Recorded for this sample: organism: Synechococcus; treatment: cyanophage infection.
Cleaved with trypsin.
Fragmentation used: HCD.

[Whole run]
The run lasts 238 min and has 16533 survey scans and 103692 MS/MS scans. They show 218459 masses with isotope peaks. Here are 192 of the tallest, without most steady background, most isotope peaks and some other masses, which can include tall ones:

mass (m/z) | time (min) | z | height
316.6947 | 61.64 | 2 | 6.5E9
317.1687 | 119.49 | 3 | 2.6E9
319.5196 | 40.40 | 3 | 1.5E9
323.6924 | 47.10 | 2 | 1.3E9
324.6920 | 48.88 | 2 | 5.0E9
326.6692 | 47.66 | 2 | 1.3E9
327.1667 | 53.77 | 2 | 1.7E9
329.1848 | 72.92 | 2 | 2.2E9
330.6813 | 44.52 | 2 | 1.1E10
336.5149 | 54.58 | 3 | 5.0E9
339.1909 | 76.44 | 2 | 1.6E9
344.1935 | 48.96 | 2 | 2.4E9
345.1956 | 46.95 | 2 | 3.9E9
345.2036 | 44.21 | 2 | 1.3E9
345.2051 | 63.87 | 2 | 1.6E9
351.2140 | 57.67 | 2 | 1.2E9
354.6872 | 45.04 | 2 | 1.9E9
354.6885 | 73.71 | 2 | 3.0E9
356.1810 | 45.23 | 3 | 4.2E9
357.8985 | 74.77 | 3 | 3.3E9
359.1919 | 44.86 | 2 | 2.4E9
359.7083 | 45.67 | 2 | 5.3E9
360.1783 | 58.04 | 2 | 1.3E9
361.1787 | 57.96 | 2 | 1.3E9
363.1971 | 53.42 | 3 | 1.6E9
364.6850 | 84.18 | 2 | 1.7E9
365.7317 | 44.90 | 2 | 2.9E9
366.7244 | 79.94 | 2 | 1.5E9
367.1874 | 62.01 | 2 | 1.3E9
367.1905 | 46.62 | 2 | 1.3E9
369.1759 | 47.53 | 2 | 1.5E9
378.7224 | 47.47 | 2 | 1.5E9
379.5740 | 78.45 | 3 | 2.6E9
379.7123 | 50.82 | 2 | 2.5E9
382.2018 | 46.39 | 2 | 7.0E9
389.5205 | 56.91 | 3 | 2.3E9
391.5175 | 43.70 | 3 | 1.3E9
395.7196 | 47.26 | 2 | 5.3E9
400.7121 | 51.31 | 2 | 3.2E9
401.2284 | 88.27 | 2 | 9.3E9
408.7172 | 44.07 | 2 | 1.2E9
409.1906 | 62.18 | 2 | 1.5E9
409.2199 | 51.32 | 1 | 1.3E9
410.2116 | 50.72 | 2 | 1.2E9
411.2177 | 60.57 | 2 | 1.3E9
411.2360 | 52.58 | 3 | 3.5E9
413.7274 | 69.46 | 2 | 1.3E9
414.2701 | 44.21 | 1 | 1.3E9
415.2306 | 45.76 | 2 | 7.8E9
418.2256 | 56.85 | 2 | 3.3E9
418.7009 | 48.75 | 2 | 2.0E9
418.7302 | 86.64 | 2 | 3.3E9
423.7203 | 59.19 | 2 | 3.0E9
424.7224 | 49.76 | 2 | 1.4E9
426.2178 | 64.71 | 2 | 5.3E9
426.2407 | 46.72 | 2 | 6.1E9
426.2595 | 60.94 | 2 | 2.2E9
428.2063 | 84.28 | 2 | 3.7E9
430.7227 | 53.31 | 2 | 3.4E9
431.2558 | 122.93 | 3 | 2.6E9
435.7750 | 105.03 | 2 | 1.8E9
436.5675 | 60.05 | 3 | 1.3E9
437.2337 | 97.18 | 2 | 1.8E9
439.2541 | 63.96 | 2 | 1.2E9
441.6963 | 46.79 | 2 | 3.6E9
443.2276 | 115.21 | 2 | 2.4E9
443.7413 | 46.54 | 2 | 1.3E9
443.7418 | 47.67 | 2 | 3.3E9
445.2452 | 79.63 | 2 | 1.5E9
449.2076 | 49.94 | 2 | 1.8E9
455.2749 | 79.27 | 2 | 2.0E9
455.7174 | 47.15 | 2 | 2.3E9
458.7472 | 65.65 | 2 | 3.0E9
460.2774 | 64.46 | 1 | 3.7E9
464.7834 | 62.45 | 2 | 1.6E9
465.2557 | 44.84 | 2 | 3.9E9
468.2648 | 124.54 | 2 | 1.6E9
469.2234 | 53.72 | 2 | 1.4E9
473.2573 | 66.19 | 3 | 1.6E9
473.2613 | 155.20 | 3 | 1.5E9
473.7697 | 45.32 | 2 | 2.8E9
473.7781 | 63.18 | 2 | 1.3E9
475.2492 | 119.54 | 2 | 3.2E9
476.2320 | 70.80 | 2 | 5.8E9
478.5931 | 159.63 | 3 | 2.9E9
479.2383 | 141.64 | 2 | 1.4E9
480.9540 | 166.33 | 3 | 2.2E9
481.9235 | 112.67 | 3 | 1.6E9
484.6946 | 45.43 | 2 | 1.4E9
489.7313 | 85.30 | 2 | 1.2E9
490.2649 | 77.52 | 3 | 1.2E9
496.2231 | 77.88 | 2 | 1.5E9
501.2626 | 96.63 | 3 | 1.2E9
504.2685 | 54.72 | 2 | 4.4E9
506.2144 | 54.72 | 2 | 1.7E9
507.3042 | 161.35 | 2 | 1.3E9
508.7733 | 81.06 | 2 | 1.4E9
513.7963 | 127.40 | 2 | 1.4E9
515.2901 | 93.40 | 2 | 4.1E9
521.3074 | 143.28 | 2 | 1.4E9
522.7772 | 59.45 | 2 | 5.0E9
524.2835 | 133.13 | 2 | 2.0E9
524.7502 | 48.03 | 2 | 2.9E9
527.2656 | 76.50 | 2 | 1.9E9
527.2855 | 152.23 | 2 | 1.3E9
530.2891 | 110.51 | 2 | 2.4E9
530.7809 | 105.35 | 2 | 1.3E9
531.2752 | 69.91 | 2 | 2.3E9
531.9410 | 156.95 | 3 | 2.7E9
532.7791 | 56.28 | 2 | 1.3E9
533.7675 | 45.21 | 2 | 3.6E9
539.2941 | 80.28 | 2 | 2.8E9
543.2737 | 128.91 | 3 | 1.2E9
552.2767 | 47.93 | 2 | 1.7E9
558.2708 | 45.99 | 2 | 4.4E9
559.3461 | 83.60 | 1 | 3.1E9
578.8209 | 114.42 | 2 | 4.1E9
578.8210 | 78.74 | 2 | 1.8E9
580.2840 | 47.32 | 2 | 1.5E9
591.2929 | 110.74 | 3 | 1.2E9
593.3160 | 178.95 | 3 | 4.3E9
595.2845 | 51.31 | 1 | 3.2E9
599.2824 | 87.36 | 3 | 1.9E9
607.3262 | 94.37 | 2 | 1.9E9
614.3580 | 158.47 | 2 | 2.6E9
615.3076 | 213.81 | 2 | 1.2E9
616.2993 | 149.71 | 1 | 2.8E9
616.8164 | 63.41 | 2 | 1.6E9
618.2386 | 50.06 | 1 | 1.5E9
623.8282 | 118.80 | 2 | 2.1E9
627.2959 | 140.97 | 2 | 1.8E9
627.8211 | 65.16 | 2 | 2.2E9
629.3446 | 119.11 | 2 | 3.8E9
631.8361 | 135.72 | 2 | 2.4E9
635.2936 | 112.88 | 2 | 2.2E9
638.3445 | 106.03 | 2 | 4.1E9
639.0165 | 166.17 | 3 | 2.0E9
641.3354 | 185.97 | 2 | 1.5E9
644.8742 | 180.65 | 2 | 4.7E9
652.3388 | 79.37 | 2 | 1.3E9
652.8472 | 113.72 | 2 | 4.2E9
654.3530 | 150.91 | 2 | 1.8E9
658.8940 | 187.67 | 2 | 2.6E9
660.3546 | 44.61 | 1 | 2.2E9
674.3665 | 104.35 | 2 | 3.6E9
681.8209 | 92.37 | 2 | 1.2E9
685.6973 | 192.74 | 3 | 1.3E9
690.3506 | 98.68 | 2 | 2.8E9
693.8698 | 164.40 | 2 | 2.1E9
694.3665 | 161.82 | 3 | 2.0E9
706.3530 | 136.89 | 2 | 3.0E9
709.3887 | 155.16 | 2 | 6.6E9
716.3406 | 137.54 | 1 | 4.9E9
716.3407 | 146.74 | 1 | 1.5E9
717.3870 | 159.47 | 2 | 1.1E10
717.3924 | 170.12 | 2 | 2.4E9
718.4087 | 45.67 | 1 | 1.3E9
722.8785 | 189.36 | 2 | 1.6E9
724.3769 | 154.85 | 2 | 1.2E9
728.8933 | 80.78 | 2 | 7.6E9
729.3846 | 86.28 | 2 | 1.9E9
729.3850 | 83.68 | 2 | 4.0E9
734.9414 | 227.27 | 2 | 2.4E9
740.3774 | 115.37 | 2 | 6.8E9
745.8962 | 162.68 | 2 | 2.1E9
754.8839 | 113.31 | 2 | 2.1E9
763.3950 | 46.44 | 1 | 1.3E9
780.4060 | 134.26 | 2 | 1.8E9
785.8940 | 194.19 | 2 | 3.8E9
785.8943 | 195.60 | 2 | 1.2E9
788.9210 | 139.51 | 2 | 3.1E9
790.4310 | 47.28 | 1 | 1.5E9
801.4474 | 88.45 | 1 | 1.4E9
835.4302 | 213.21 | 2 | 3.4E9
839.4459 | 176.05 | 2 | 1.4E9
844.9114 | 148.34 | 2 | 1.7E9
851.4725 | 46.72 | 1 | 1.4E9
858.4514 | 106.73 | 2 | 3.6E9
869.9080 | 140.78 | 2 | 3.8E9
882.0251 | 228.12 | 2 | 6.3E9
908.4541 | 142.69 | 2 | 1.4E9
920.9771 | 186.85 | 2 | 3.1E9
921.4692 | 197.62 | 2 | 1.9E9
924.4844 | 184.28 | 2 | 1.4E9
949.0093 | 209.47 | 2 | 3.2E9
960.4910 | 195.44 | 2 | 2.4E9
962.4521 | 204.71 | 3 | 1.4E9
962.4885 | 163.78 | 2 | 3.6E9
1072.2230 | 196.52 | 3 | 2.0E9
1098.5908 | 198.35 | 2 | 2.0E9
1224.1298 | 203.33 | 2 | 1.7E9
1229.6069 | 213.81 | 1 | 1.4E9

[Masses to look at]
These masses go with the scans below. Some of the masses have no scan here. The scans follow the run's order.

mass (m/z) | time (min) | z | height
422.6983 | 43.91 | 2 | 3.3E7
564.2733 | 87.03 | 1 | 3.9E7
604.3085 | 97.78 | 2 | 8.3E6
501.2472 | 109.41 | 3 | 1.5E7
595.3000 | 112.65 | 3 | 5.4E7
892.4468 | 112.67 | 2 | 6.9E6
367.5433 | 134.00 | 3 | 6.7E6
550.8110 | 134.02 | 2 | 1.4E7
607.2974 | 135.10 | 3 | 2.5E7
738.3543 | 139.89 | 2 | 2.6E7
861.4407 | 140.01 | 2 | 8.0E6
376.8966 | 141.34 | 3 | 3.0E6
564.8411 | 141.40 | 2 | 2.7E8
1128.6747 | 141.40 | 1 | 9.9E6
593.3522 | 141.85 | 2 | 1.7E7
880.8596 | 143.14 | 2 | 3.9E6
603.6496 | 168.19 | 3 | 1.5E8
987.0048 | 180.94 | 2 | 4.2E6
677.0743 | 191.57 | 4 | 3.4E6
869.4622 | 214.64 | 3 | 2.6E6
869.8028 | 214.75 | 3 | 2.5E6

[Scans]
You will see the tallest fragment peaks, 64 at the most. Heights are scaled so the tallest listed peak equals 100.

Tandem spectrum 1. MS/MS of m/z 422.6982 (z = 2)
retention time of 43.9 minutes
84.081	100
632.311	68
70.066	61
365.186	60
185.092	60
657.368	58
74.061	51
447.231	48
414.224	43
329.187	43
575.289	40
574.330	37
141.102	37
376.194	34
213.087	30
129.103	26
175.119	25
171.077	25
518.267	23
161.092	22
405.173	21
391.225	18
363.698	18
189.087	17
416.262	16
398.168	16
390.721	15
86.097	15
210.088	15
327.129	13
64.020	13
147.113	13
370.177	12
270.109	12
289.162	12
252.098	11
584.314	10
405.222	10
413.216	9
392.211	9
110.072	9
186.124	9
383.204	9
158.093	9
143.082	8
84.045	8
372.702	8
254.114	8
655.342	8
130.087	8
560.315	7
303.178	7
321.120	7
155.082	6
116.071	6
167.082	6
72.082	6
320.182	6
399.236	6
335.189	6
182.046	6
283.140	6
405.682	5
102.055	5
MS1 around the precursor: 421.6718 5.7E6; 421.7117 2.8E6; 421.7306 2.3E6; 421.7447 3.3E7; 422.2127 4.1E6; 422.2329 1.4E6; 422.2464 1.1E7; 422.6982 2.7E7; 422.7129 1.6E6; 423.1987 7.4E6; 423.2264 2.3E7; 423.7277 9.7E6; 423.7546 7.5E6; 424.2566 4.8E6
Likeliest peptide: DPGGAASGGR
How sure: 0.99
Ions assigned:
| m/z | ion |
|---|---|
| 70.066 | imm(P) |
| 158.093 | y1-NH3 |
| 175.119 | y1 |
| 185.092 | a2 |
| 213.087 | b2 |
| 252.098 | b3-H2O |
| 270.109 | b3 |
| 283.140 | internal PGGA |
| 289.162 | y3 |
| 327.129 | b4 |
| 365.186 | y9^2 |
| 376.194 | y4 |
| 398.168 | b5 |
| 447.231 | y5 |
| 518.267 | y6 |
| 575.289 | y7 |
| 632.311 | y8 |

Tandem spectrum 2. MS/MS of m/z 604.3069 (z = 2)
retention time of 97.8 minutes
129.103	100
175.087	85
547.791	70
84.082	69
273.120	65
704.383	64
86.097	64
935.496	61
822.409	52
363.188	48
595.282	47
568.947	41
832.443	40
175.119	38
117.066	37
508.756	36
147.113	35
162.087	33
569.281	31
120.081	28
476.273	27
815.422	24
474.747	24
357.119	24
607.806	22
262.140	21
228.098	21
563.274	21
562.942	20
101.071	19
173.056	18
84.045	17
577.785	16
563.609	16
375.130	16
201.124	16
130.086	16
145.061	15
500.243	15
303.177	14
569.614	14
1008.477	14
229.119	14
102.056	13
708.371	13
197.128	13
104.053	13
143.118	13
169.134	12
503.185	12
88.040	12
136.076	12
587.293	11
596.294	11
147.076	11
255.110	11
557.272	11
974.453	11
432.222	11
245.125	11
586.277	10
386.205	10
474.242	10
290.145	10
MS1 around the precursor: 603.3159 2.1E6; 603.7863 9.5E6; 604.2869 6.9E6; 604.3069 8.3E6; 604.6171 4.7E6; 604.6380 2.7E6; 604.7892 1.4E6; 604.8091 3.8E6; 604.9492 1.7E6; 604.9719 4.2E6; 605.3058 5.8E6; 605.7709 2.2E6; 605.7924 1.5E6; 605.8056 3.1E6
Likeliest peptide: (+57.02)-SQLNIYEQR
How sure: 0.85
Ions assigned:
| m/z | ion |
|---|---|
| 84.045 | imm(E-H2O) |
| 86.097 | imm(L/I) |
| 101.071 | imm(Q) |
| 102.056 | imm(E) |
| 117.066 | a1 |
| 136.076 | imm(Y) |
| 145.061 | b1 |
| 175.119 | y1 |
| 245.125 | a2 |
| 255.110 | b2-H2O |
| 273.120 | b2 |
| 303.177 | y2 |
| 386.205 | b3 |
| 432.222 | y3 |
| 500.243 | b4 |
| 595.282 | y4 |
| 596.294 | b5-NH3 |
| 708.371 | y5 |
| 822.409 | y6 |
| 935.496 | y7 |

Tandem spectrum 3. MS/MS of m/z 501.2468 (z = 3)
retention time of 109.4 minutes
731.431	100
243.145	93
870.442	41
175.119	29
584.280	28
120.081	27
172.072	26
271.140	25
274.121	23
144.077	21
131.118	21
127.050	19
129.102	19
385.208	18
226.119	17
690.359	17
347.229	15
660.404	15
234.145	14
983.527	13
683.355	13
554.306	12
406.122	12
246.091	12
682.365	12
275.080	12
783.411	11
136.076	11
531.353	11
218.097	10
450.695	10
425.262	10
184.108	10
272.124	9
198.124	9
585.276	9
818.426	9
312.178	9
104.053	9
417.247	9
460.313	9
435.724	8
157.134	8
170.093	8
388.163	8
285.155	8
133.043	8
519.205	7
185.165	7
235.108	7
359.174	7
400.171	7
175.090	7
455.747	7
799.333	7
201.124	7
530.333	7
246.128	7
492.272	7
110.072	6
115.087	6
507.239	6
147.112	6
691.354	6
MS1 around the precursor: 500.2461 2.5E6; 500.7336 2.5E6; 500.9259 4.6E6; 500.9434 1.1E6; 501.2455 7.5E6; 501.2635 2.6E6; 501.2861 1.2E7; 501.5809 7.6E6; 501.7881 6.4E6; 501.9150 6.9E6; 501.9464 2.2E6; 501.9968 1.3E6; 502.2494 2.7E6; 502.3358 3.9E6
Likeliest peptide: LC(+57.02)NMISTQELHR
How sure: 0.99
Ions assigned:
| m/z | ion |
|---|---|
| 104.053 | imm(M) |
| 110.072 | imm(H) |
| 133.043 | imm(C(cam)) |
| 175.119 | y1 |
| 246.128 | a2 |
| 274.121 | b2 |
| 312.178 | y2 |
| 359.174 | internal NMI |
| 388.163 | b3 |
| 406.122 | internal C(+57.02)NM |
| 425.262 | y3 |
| 435.724 | y7^2 |
| 492.272 | y8^2 |
| 519.205 | b4 |
| 554.306 | y4 |
| 682.365 | y5 |
| 783.411 | y6 |
| 870.442 | y7 |
| 983.527 | y8 |
Looks chimeric with: RSPEGGVQC(+57.02)ILER, 3+, precursor 500.93. Ions: y3 417.247, y4 530.333, b6 584.280, y5 690.359

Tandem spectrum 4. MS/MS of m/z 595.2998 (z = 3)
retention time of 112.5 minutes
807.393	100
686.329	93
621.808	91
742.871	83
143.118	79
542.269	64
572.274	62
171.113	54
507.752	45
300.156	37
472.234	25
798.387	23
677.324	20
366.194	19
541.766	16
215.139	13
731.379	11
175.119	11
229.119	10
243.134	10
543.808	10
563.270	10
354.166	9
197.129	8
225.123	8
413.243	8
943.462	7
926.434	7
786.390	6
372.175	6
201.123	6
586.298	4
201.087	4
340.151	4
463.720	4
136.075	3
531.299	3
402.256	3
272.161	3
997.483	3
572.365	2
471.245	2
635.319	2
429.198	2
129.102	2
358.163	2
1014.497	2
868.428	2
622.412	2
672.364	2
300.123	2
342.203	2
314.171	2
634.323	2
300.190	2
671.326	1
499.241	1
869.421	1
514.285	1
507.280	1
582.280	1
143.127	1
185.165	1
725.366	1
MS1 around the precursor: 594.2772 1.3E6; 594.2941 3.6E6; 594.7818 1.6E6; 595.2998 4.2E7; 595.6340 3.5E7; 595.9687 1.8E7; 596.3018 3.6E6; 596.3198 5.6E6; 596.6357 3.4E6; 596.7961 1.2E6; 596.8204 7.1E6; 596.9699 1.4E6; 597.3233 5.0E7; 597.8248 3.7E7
Likeliest peptide: AVELEVEAPDAEEARR
How sure: 0.99
Ions assigned:
| m/z | ion |
|---|---|
| 143.118 | a2 |
| 171.113 | b2 |
| 175.119 | y1 |
| 201.087 | internal EA |
| 201.123 | internal VE-CO |
| 215.139 | internal EL-CO |
| 225.123 | internal EL-H2O |
| 229.119 | internal VE |
| 243.134 | internal EL |
| 272.161 | a3 |
| 300.156 | b3 |
| 340.151 | internal EVE-H2O |
| 342.203 | internal VEL |
| 354.166 | internal ELE-H2O |
| 358.163 | internal EVE |
| 366.194 | y6^2 |
| 372.175 | internal ELE |
| 402.256 | y3 |
| 413.243 | b4 |
| 429.198 | internal EVEA |
| 463.720 | y8-NH3^2 |
| 471.245 | internal VELE |
| 472.234 | y8^2 |
| 499.241 | y9-NH3^2 |
| 507.752 | y9^2 |
| 531.299 | y4 |
| 563.270 | y10-H2O^2 |
| 572.274 | y10^2 |
| 621.808 | y11^2 |
| 677.324 | y12-H2O^2 |
| 686.329 | y12^2 |
| 731.379 | y6 |
| 742.871 | y13^2 |
| 798.387 | y14-H2O^2 |
| 807.393 | y14^2 |
| 926.434 | y8-NH3 |
| 943.462 | y8 |
| 1014.497 | y9 |

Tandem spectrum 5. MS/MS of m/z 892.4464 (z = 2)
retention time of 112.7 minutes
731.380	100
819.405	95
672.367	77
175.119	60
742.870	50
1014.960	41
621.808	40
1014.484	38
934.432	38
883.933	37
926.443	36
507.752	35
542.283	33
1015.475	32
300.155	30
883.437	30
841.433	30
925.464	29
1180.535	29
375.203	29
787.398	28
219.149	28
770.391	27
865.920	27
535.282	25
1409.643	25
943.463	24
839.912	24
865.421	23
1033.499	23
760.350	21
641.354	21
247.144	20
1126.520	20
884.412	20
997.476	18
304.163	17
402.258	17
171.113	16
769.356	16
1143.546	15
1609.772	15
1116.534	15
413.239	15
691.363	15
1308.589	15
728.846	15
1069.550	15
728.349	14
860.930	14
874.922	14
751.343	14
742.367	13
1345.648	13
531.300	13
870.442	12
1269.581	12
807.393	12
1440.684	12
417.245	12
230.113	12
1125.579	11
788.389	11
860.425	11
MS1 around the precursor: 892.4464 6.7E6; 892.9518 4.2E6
Same neutral mass as scan 4, in a different charge state and at about the same time. The peaks in common include scan 4's y3, y4, y6, y8, y9^2, y11^2, y13^2 and y14^2.
Likeliest peptide: AVELEVEAPDAEEARR
How sure: 0.99
Ions assigned:
| m/z | ion |
|---|---|
| 171.113 | b2 |
| 175.119 | y1 |
| 300.155 | b3 |
| 402.258 | y3 |
| 413.239 | b4 |
| 507.752 | y9^2 |
| 531.300 | y4 |
| 542.283 | b5 |
| 621.808 | y11^2 |
| 641.354 | b6 |
| 731.380 | y6 |
| 742.870 | y13^2 |
| 770.391 | b7 |
| 807.393 | y14^2 |
| 841.433 | b8 |
| 883.437 | p-H2O^2 |
| 883.933 | p-NH3^2 |
| 943.463 | y8 |
| 997.476 | y9-NH3 |
| 1126.520 | y10-NH3 |
| 1143.546 | y10 |
| 1609.772 | b15 |

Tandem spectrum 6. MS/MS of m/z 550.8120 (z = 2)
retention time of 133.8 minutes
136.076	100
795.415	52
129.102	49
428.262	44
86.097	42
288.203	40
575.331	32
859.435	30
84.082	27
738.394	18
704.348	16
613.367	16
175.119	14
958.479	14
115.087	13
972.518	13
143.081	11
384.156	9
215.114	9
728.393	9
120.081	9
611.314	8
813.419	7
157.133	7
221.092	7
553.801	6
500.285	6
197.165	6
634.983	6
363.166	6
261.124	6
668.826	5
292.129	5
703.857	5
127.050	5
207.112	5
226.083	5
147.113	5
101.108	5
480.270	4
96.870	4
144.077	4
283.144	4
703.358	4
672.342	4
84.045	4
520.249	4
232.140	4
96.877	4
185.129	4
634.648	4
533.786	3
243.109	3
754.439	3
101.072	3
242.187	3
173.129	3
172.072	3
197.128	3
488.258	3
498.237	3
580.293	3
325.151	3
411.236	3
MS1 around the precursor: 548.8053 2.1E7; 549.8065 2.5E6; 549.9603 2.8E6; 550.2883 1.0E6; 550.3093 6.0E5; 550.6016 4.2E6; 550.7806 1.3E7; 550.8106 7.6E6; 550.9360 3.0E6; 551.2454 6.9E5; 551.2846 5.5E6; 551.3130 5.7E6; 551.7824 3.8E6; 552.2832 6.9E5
Likeliest peptide: KIMDLPDLR
How sure: 0.99
Ions assigned:
| m/z | ion |
|---|---|
| 84.082 | imm(K-NH3) |
| 86.097 | imm(L/I) |
| 101.108 | a1 |
| 175.119 | y1 |
| 242.187 | b2 |
| 288.203 | y2 |
| 488.258 | b4 |
| 500.285 | y4 |
| 613.367 | y5 |
| 728.393 | y6 |
| 795.415 | b7-H2O |
| 813.419 | b7 |
| 859.435 | y7 |
| 972.518 | y8 |
Looks chimeric with: AAYGYFPVGR, 2+, precursor 550.78. Ions: b2 143.081, y2 232.140, b4 363.166, y4 428.262, y5 575.331, y6 738.394, y8 958.479

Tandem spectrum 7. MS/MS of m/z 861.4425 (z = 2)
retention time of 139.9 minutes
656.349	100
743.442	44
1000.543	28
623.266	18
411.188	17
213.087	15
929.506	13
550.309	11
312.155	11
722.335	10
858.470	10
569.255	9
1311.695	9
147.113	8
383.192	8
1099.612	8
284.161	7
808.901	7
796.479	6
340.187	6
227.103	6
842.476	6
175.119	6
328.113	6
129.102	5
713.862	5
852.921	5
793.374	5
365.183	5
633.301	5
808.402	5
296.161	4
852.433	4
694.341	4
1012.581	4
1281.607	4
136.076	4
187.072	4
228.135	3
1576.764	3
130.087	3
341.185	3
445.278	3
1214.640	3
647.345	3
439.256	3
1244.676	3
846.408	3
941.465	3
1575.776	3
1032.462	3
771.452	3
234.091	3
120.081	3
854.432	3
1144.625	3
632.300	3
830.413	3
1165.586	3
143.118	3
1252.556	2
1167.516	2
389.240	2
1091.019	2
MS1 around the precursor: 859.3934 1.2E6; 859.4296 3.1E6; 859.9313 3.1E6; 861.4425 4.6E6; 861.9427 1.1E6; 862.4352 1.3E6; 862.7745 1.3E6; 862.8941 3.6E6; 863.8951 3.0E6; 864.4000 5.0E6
Likeliest peptide: (-17.03)-QLADPDVAADPTRLEK
How sure: 0.99
Ions assigned:
| m/z | ion |
|---|---|
| 129.102 | y1-H2O |
| 130.087 | y1-NH3 |
| 147.113 | y1 |
| 187.072 | internal AD |
| 213.087 | internal DP |
| 296.161 | b3 |
| 312.155 | internal PDV |
| 328.113 | internal DPD |
| 383.192 | a4 |
| 389.240 | y3 |
| 411.188 | b4 |
| 550.309 | y10^2 |
| 569.255 | internal PDVAAD |
| 623.266 | b6 |
| 647.345 | y12-H2O^2 |
| 656.349 | y12^2 |
| 694.341 | a7 |
| 713.862 | y13^2 |
| 722.335 | b7 |
| 743.442 | y6 |
| 793.374 | b8 |
| 852.433 | p-H2O^2 |
| 852.921 | p-NH3^2 |
| 858.470 | y7 |
| 929.506 | y8 |
| 1000.543 | y9 |
| 1099.612 | y10 |
| 1214.640 | y11 |
| 1311.695 | y12 |
| 1575.776 | b15 |

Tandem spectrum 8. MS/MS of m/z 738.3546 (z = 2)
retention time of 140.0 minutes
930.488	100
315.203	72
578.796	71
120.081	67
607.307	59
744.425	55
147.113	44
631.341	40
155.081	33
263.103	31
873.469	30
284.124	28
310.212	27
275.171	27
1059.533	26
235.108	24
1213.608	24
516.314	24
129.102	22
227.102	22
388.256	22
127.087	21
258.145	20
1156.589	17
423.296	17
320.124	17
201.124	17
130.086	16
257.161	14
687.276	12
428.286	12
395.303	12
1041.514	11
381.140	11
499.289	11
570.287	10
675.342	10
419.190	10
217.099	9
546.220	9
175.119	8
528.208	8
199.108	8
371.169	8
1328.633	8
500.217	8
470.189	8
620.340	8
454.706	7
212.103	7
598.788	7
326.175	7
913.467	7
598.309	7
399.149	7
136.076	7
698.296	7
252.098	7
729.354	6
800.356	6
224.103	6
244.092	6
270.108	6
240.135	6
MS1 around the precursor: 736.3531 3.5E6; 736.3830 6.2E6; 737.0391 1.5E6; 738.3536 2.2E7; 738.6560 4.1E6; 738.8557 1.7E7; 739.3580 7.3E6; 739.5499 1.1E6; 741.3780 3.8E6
Likeliest peptide: FDGPEGELDQLQK
How sure: 0.99
Ions assigned:
| m/z | ion |
|---|---|
| 120.081 | imm(F) |
| 127.087 | internal GP-CO |
| 129.102 | y1-H2O |
| 130.086 | y1-NH3 |
| 147.113 | y1 |
| 155.081 | internal GP |
| 199.108 | internal PE-CO |
| 227.102 | internal PE |
| 235.108 | a2 |
| 244.092 | internal DQ |
| 257.161 | y2-H2O |
| 258.145 | y2-NH3 |
| 263.103 | b2 |
| 270.108 | internal DGP |
| 275.171 | y2 |
| 284.124 | internal GPE |
| 320.124 | b3 |
| 388.256 | y3 |
| 399.149 | internal DGPE |
| 499.289 | y4-NH3 |
| 516.314 | y4 |
| 528.208 | b5-H2O |
| 546.220 | b5 |
| 570.287 | y10-NH3^2 |
| 578.796 | y10^2 |
| 598.788 | y11-NH3^2 |
| 607.307 | y11^2 |
| 631.341 | y5 |
| 729.354 | p-H2O^2 |
| 744.425 | y6 |
| 873.469 | y7 |
| 913.467 | y8-NH3 |
| 930.488 | y8 |
| 1041.514 | y9-H2O |
| 1059.533 | y9 |
| 1156.589 | y10 |
| 1213.608 | y11 |
| 1328.633 | y12 |

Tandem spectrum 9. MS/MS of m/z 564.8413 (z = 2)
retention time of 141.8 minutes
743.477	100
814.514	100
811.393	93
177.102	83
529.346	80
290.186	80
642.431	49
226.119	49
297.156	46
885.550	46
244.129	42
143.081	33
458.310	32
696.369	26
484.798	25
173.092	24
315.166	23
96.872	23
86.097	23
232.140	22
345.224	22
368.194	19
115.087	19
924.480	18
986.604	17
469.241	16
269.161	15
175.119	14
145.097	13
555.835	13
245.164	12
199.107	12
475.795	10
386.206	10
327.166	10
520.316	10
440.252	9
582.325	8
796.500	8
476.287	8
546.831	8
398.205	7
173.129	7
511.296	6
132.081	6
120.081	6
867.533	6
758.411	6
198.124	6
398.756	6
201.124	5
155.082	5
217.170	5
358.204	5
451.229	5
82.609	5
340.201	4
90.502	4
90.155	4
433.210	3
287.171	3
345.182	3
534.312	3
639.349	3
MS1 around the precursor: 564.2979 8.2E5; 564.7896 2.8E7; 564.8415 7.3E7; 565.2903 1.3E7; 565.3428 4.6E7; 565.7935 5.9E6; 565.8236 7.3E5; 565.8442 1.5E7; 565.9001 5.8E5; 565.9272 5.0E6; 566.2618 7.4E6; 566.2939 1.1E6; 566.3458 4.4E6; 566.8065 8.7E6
Likeliest peptide: AATAATIALLGR
How sure: 0.99
Ions assigned:
| m/z | ion |
|---|---|
| 86.097 | imm(L/I) |
| 115.087 | a2 |
| 143.081 | b2 |
| 145.097 | internal AT-CO |
| 155.082 | internal AT-H2O |
| 173.092 | internal AT |
| 175.119 | y1 |
| 226.119 | b3-H2O |
| 232.140 | y2 |
| 244.129 | b3 |
| 287.171 | a4 |
| 297.156 | b4-H2O |
| 315.166 | b4 |
| 345.224 | y3 |
| 368.194 | b5-H2O |
| 386.206 | b5 |
| 398.756 | y8-H2O^2 |
| 458.310 | y4 |
| 469.241 | b6-H2O |
| 484.798 | y10-H2O^2 |
| 520.316 | y11-H2O^2 |
| 529.346 | y5 |
| 555.835 | p-H2O^2 |
| 582.325 | b7-H2O |
| 642.431 | y6 |
| 743.477 | y7 |
| 796.500 | y8-H2O |
| 814.514 | y8 |
| 867.533 | y9-H2O |
| 885.550 | y9 |
| 986.604 | y10 |

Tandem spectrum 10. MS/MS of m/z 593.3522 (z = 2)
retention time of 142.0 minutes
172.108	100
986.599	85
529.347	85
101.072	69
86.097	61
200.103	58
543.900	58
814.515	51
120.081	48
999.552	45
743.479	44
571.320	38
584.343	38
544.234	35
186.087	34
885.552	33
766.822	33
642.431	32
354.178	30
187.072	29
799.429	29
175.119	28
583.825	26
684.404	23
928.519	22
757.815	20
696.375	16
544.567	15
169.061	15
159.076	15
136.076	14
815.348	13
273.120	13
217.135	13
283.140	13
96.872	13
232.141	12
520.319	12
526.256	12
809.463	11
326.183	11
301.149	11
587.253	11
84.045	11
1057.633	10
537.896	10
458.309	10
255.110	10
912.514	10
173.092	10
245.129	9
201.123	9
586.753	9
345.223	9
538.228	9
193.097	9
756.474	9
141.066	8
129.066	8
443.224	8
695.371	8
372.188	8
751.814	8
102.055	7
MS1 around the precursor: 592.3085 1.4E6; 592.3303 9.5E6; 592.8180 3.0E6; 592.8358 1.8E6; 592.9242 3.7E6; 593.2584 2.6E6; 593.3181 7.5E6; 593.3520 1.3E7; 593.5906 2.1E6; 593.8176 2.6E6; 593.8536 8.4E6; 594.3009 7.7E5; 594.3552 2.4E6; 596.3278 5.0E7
Relative to scan 9, this peptide measures about 57.02 Da heavier. Recurring here: that scan's y3, y4, y5, y6, y7, y8, y9 and y10. Moved by the same mass: that scan's b2 to 200.103, b3 to 301.149, b4 to 372.188, b5 to 443.224.
Likeliest peptide: (+57.02)-AATAATIALLGR
How sure: 0.85
Ions assigned:
| m/z | ion |
|---|---|
| 86.097 | imm(L/I) |
| 101.072 | a1 |
| 129.066 | b1 |
| 172.108 | a2 |
| 173.092 | internal AT |
| 175.119 | y1 |
| 200.103 | b2 |
| 232.141 | y2 |
| 283.140 | b3-H2O |
| 301.149 | b3 |
| 345.223 | y3 |
| 354.178 | b4-H2O |
| 372.188 | b4 |
| 443.224 | b5 |
| 458.309 | y4 |
| 520.319 | y11-H2O^2 |
| 529.347 | y5 |
| 584.343 | p-H2O^2 |
| 642.431 | y6 |
| 743.479 | y7 |
| 814.515 | y8 |
| 885.552 | y9 |
| 986.599 | y10 |
| 1057.633 | y11 |

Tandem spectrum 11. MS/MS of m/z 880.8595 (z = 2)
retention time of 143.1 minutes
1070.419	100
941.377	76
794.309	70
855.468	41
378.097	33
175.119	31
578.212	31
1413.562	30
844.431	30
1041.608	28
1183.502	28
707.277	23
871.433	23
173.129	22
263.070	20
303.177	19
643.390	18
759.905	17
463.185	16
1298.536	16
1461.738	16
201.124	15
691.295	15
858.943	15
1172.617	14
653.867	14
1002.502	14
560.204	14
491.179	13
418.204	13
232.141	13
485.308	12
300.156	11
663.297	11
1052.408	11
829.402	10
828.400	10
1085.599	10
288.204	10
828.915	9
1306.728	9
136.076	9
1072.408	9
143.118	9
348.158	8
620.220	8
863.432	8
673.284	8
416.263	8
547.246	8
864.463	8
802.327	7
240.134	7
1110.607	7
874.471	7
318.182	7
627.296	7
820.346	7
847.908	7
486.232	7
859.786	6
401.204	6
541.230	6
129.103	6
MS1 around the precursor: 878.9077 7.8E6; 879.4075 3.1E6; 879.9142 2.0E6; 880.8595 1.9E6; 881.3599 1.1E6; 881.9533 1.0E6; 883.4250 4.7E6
Likeliest peptide: SLM(+15.99)DDIEFSC(+57.02)EDAGR
How sure: 0.99
Ions assigned:
| m/z | ion |
|---|---|
| 173.129 | a2 |
| 175.119 | y1 |
| 201.124 | b2 |
| 232.141 | y2 |
| 263.070 | internal M(+15.99)D |
| 303.177 | y3 |
| 348.158 | b3 |
| 378.097 | internal M(+15.99)DD |
| 418.204 | y4 |
| 463.185 | b4 |
| 491.179 | internal LM(+15.99)DD |
| 547.246 | y5 |
| 560.204 | b5-H2O |
| 578.212 | b5 |
| 627.296 | b6-CH4SO |
| 663.297 | a6 |
| 673.284 | b6-H2O |
| 691.295 | b6 |
| 707.277 | y6 |
| 794.309 | y7 |
| 802.327 | b7-H2O |
| 820.346 | b7 |
| 941.377 | y8 |
| 1052.408 | y9-H2O |
| 1070.419 | y9 |
| 1183.502 | y10 |
| 1298.536 | y11 |
| 1413.562 | y12 |

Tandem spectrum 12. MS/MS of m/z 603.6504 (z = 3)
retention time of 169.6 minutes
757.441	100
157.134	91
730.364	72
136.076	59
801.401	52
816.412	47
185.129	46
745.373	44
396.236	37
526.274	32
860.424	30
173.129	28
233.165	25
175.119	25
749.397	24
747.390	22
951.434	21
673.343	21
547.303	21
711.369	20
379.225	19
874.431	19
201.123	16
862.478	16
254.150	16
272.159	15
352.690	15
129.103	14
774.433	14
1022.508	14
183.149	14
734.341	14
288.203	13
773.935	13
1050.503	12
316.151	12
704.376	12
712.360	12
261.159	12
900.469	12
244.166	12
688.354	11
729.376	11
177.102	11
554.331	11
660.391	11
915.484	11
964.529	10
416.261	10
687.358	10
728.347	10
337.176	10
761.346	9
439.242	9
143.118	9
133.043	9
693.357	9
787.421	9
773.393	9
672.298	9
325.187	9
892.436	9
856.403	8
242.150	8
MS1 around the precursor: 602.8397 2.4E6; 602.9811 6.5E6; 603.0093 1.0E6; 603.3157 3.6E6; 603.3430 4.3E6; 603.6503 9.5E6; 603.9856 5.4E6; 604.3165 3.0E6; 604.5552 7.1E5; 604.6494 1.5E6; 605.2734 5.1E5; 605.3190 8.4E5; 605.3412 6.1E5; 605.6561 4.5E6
Likeliest peptide: RFEVATSC(+57.02)VPLMAGLR as its M+2 isotope
How sure: 0.99
Ions assigned:
| m/z | ion |
|---|---|
| 133.043 | imm(C(cam)) |
| 175.119 | y1 |
| 242.150 | internal AGL |
| 254.150 | internal VAT-H2O |
| 272.159 | internal VAT |
| 288.203 | y2 |
| 352.690 | b6^2 |
| 379.225 | y7^2 |
| 416.261 | y4 |
| 547.303 | y5 |
| 660.391 | y6 |
| 704.376 | b6 |
| 757.441 | y7 |
| 773.393 | b7-H2O |
| 951.434 | b8 |
| 1022.508 | a9 |
| 1050.503 | b9 |

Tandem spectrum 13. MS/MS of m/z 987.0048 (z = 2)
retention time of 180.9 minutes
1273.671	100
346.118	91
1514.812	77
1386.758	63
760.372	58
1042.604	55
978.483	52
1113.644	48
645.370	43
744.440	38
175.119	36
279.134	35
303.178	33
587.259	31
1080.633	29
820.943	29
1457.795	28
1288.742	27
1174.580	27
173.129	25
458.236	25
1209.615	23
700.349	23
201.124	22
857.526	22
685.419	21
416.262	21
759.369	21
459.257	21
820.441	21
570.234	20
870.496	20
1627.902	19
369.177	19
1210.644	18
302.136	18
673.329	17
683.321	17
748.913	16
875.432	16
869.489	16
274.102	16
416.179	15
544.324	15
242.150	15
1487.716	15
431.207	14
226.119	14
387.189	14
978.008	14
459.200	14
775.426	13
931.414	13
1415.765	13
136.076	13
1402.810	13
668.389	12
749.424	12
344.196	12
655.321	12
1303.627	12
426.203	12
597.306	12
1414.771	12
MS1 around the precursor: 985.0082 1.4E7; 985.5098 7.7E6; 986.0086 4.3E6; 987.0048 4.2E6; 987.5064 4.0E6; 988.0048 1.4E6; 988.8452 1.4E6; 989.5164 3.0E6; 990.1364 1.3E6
Likeliest peptide: C(+57.02)GQLGALC(+57.02)AGQIVTQLGAR
How sure: 0.99
Ions assigned:
| m/z | ion |
|---|---|
| 173.129 | internal VT-CO |
| 175.119 | y1 |
| 201.124 | internal VT |
| 242.150 | internal QL |
| 303.178 | y3 |
| 346.118 | b3 |
| 416.262 | y4 |
| 431.207 | a4 |
| 459.200 | b4 |
| 544.324 | y5 |
| 570.234 | b6-NH3 |
| 587.259 | b6 |
| 645.370 | y6 |
| 683.321 | b7-NH3 |
| 700.349 | b7 |
| 744.440 | y7 |
| 748.913 | y15-H2O^2 |
| 857.526 | y8 |
| 931.414 | b9 |
| 978.008 | p-H2O^2 |
| 1042.604 | y10 |
| 1113.644 | y11 |
| 1273.671 | y12 |
| 1386.758 | y13 |
| 1457.795 | y14 |
| 1514.812 | y15 |
| 1627.902 | y16 |

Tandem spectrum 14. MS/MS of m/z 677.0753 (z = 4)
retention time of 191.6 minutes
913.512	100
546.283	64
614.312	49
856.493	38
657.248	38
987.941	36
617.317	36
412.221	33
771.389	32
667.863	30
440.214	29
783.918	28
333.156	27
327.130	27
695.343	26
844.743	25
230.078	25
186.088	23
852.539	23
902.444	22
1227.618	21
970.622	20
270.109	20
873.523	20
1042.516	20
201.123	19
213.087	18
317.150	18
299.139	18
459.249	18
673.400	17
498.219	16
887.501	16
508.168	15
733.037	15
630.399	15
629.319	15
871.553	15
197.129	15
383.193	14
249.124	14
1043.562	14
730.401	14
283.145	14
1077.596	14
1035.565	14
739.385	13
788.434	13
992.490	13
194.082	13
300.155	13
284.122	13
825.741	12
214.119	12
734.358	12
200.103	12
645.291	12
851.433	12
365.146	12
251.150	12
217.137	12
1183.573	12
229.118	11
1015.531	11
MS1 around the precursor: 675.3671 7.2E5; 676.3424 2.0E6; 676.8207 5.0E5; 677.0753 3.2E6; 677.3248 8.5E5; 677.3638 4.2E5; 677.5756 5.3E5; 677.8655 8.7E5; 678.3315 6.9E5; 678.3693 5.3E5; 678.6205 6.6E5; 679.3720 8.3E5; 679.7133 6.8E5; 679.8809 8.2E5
Likeliest peptide: DGGYDITDFKDIHPDLGDLASFHR as its M+1 isotope
How sure: 0.99
Ions assigned:
| m/z | ion |
|---|---|
| 230.078 | b3 |
| 300.155 | y5-H2O^2 |
| 383.193 | internal PDLG |
| 459.249 | y3 |
| 498.219 | internal PDLGD |
| 508.168 | b5 |
| 546.283 | y4 |
| 614.312 | y11^2 |
| 617.317 | y5 |
| 695.343 | y18^3 |
| 730.401 | y6 |
| 733.037 | y19^3 |
| 739.385 | y13^2 |
| 771.389 | y20^3 |
| 825.741 | y21^3 |
| 844.743 | y22^3 |
| 902.444 | y8 |
| 987.941 | b18^2 |
| 1015.531 | y9 |
| 1042.516 | y18^2 |
| 1227.618 | y11 |

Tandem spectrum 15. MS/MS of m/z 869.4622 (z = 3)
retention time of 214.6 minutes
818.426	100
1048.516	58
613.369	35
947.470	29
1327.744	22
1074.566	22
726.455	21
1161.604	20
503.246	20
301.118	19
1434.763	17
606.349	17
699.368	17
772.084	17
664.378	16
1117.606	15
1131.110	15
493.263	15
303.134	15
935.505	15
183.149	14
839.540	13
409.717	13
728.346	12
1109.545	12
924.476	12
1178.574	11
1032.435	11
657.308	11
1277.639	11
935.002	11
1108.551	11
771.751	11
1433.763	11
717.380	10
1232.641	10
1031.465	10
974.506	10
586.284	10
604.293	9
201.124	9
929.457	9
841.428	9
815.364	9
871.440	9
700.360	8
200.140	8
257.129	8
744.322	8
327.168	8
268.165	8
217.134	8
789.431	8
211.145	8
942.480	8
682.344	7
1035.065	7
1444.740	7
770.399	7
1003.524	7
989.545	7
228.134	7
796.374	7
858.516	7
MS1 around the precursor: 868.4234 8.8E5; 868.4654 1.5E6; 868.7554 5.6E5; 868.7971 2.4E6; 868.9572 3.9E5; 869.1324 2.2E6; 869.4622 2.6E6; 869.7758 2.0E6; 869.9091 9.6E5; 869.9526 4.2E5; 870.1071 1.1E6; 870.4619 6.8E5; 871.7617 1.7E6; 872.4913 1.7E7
Likeliest peptide: GTSVLSLTYRDTDEDLILPVLER as its M+1 isotope
How sure: 0.90
Ions assigned:
| m/z | ion |
|---|---|
| 327.168 | b4-H2O |
| 613.369 | y5 |
| 726.455 | y6 |
| 839.540 | y7 |
| 974.506 | y16^2 |
| 1074.566 | y18^2 |
| 1131.110 | y19^2 |
| 1277.639 | b12-NH3 |

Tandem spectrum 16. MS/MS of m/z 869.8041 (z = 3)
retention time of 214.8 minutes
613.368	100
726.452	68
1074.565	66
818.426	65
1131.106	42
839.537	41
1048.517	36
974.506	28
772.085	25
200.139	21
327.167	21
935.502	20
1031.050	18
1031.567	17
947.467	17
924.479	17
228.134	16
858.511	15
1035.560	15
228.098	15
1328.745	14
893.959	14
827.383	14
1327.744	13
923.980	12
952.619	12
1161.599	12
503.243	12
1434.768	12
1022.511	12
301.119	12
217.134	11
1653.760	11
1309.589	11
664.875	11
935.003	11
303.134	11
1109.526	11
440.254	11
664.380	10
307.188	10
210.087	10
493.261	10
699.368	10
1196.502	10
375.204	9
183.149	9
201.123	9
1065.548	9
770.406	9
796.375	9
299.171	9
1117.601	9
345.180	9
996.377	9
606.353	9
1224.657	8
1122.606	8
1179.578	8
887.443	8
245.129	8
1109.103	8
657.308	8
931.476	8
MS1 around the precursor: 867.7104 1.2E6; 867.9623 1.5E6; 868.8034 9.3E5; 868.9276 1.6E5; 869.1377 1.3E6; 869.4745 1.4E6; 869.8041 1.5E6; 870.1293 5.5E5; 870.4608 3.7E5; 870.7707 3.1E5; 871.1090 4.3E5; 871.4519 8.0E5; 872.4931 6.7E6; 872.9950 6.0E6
Likeliest peptide: GTSVLSLTYRDTDEDLILPVLER as its M+2 isotope
How sure: 0.90
Ions assigned:
| m/z | ion |
|---|---|
| 201.123 | internal LS |
| 228.098 | b3-H2O |
| 307.188 | y5^2 |
| 327.167 | b4-H2O |
| 345.180 | b4 |
| 440.254 | b5-H2O |
| 613.368 | y5 |
| 726.452 | y6 |
| 827.383 | b15^2 |
| 839.537 | y7 |
| 923.980 | y15^2 |
| 924.479 | y15^2 M+1 |
| 952.619 | y8 |
| 974.506 | y16^2 |
| 1031.050 | y17^2 |
| 1074.565 | y18^2 |
| 1131.106 | y19^2 |
| 1653.760 | b15 |

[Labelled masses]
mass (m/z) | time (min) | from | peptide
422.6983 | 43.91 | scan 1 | DPGGAASGGR
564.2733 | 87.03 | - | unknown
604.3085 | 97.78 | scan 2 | (+57.02)-SQLNIYEQR
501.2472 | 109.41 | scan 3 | LC(+57.02)NMISTQELHR
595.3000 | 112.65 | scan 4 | AVELEVEAPDAEEARR
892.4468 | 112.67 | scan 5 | AVELEVEAPDAEEARR
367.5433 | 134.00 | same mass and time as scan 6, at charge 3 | KIMDLPDLR
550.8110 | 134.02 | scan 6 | KIMDLPDLR
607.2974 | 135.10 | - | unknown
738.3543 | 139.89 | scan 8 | FDGPEGELDQLQK
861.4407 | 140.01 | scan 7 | (-17.03)-QLADPDVAADPTRLEK
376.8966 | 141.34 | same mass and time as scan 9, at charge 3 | AATAATIALLGR
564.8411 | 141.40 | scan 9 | AATAATIALLGR
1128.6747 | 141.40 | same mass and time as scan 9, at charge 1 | AATAATIALLGR
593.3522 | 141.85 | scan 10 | (+57.02)-AATAATIALLGR
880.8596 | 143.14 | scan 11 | SLM(+15.99)DDIEFSC(+57.02)EDAGR
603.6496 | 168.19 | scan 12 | RFEVATSC(+57.02)VPLMAGLR as its M+2 isotope
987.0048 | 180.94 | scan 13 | C(+57.02)GQLGALC(+57.02)AGQIVTQLGAR
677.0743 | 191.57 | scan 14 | DGGYDITDFKDIHPDLGDLASFHR as its M+1 isotope
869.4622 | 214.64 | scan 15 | GTSVLSLTYRDTDEDLILPVLER as its M+1 isotope
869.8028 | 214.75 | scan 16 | GTSVLSLTYRDTDEDLILPVLER as its M+2 isotope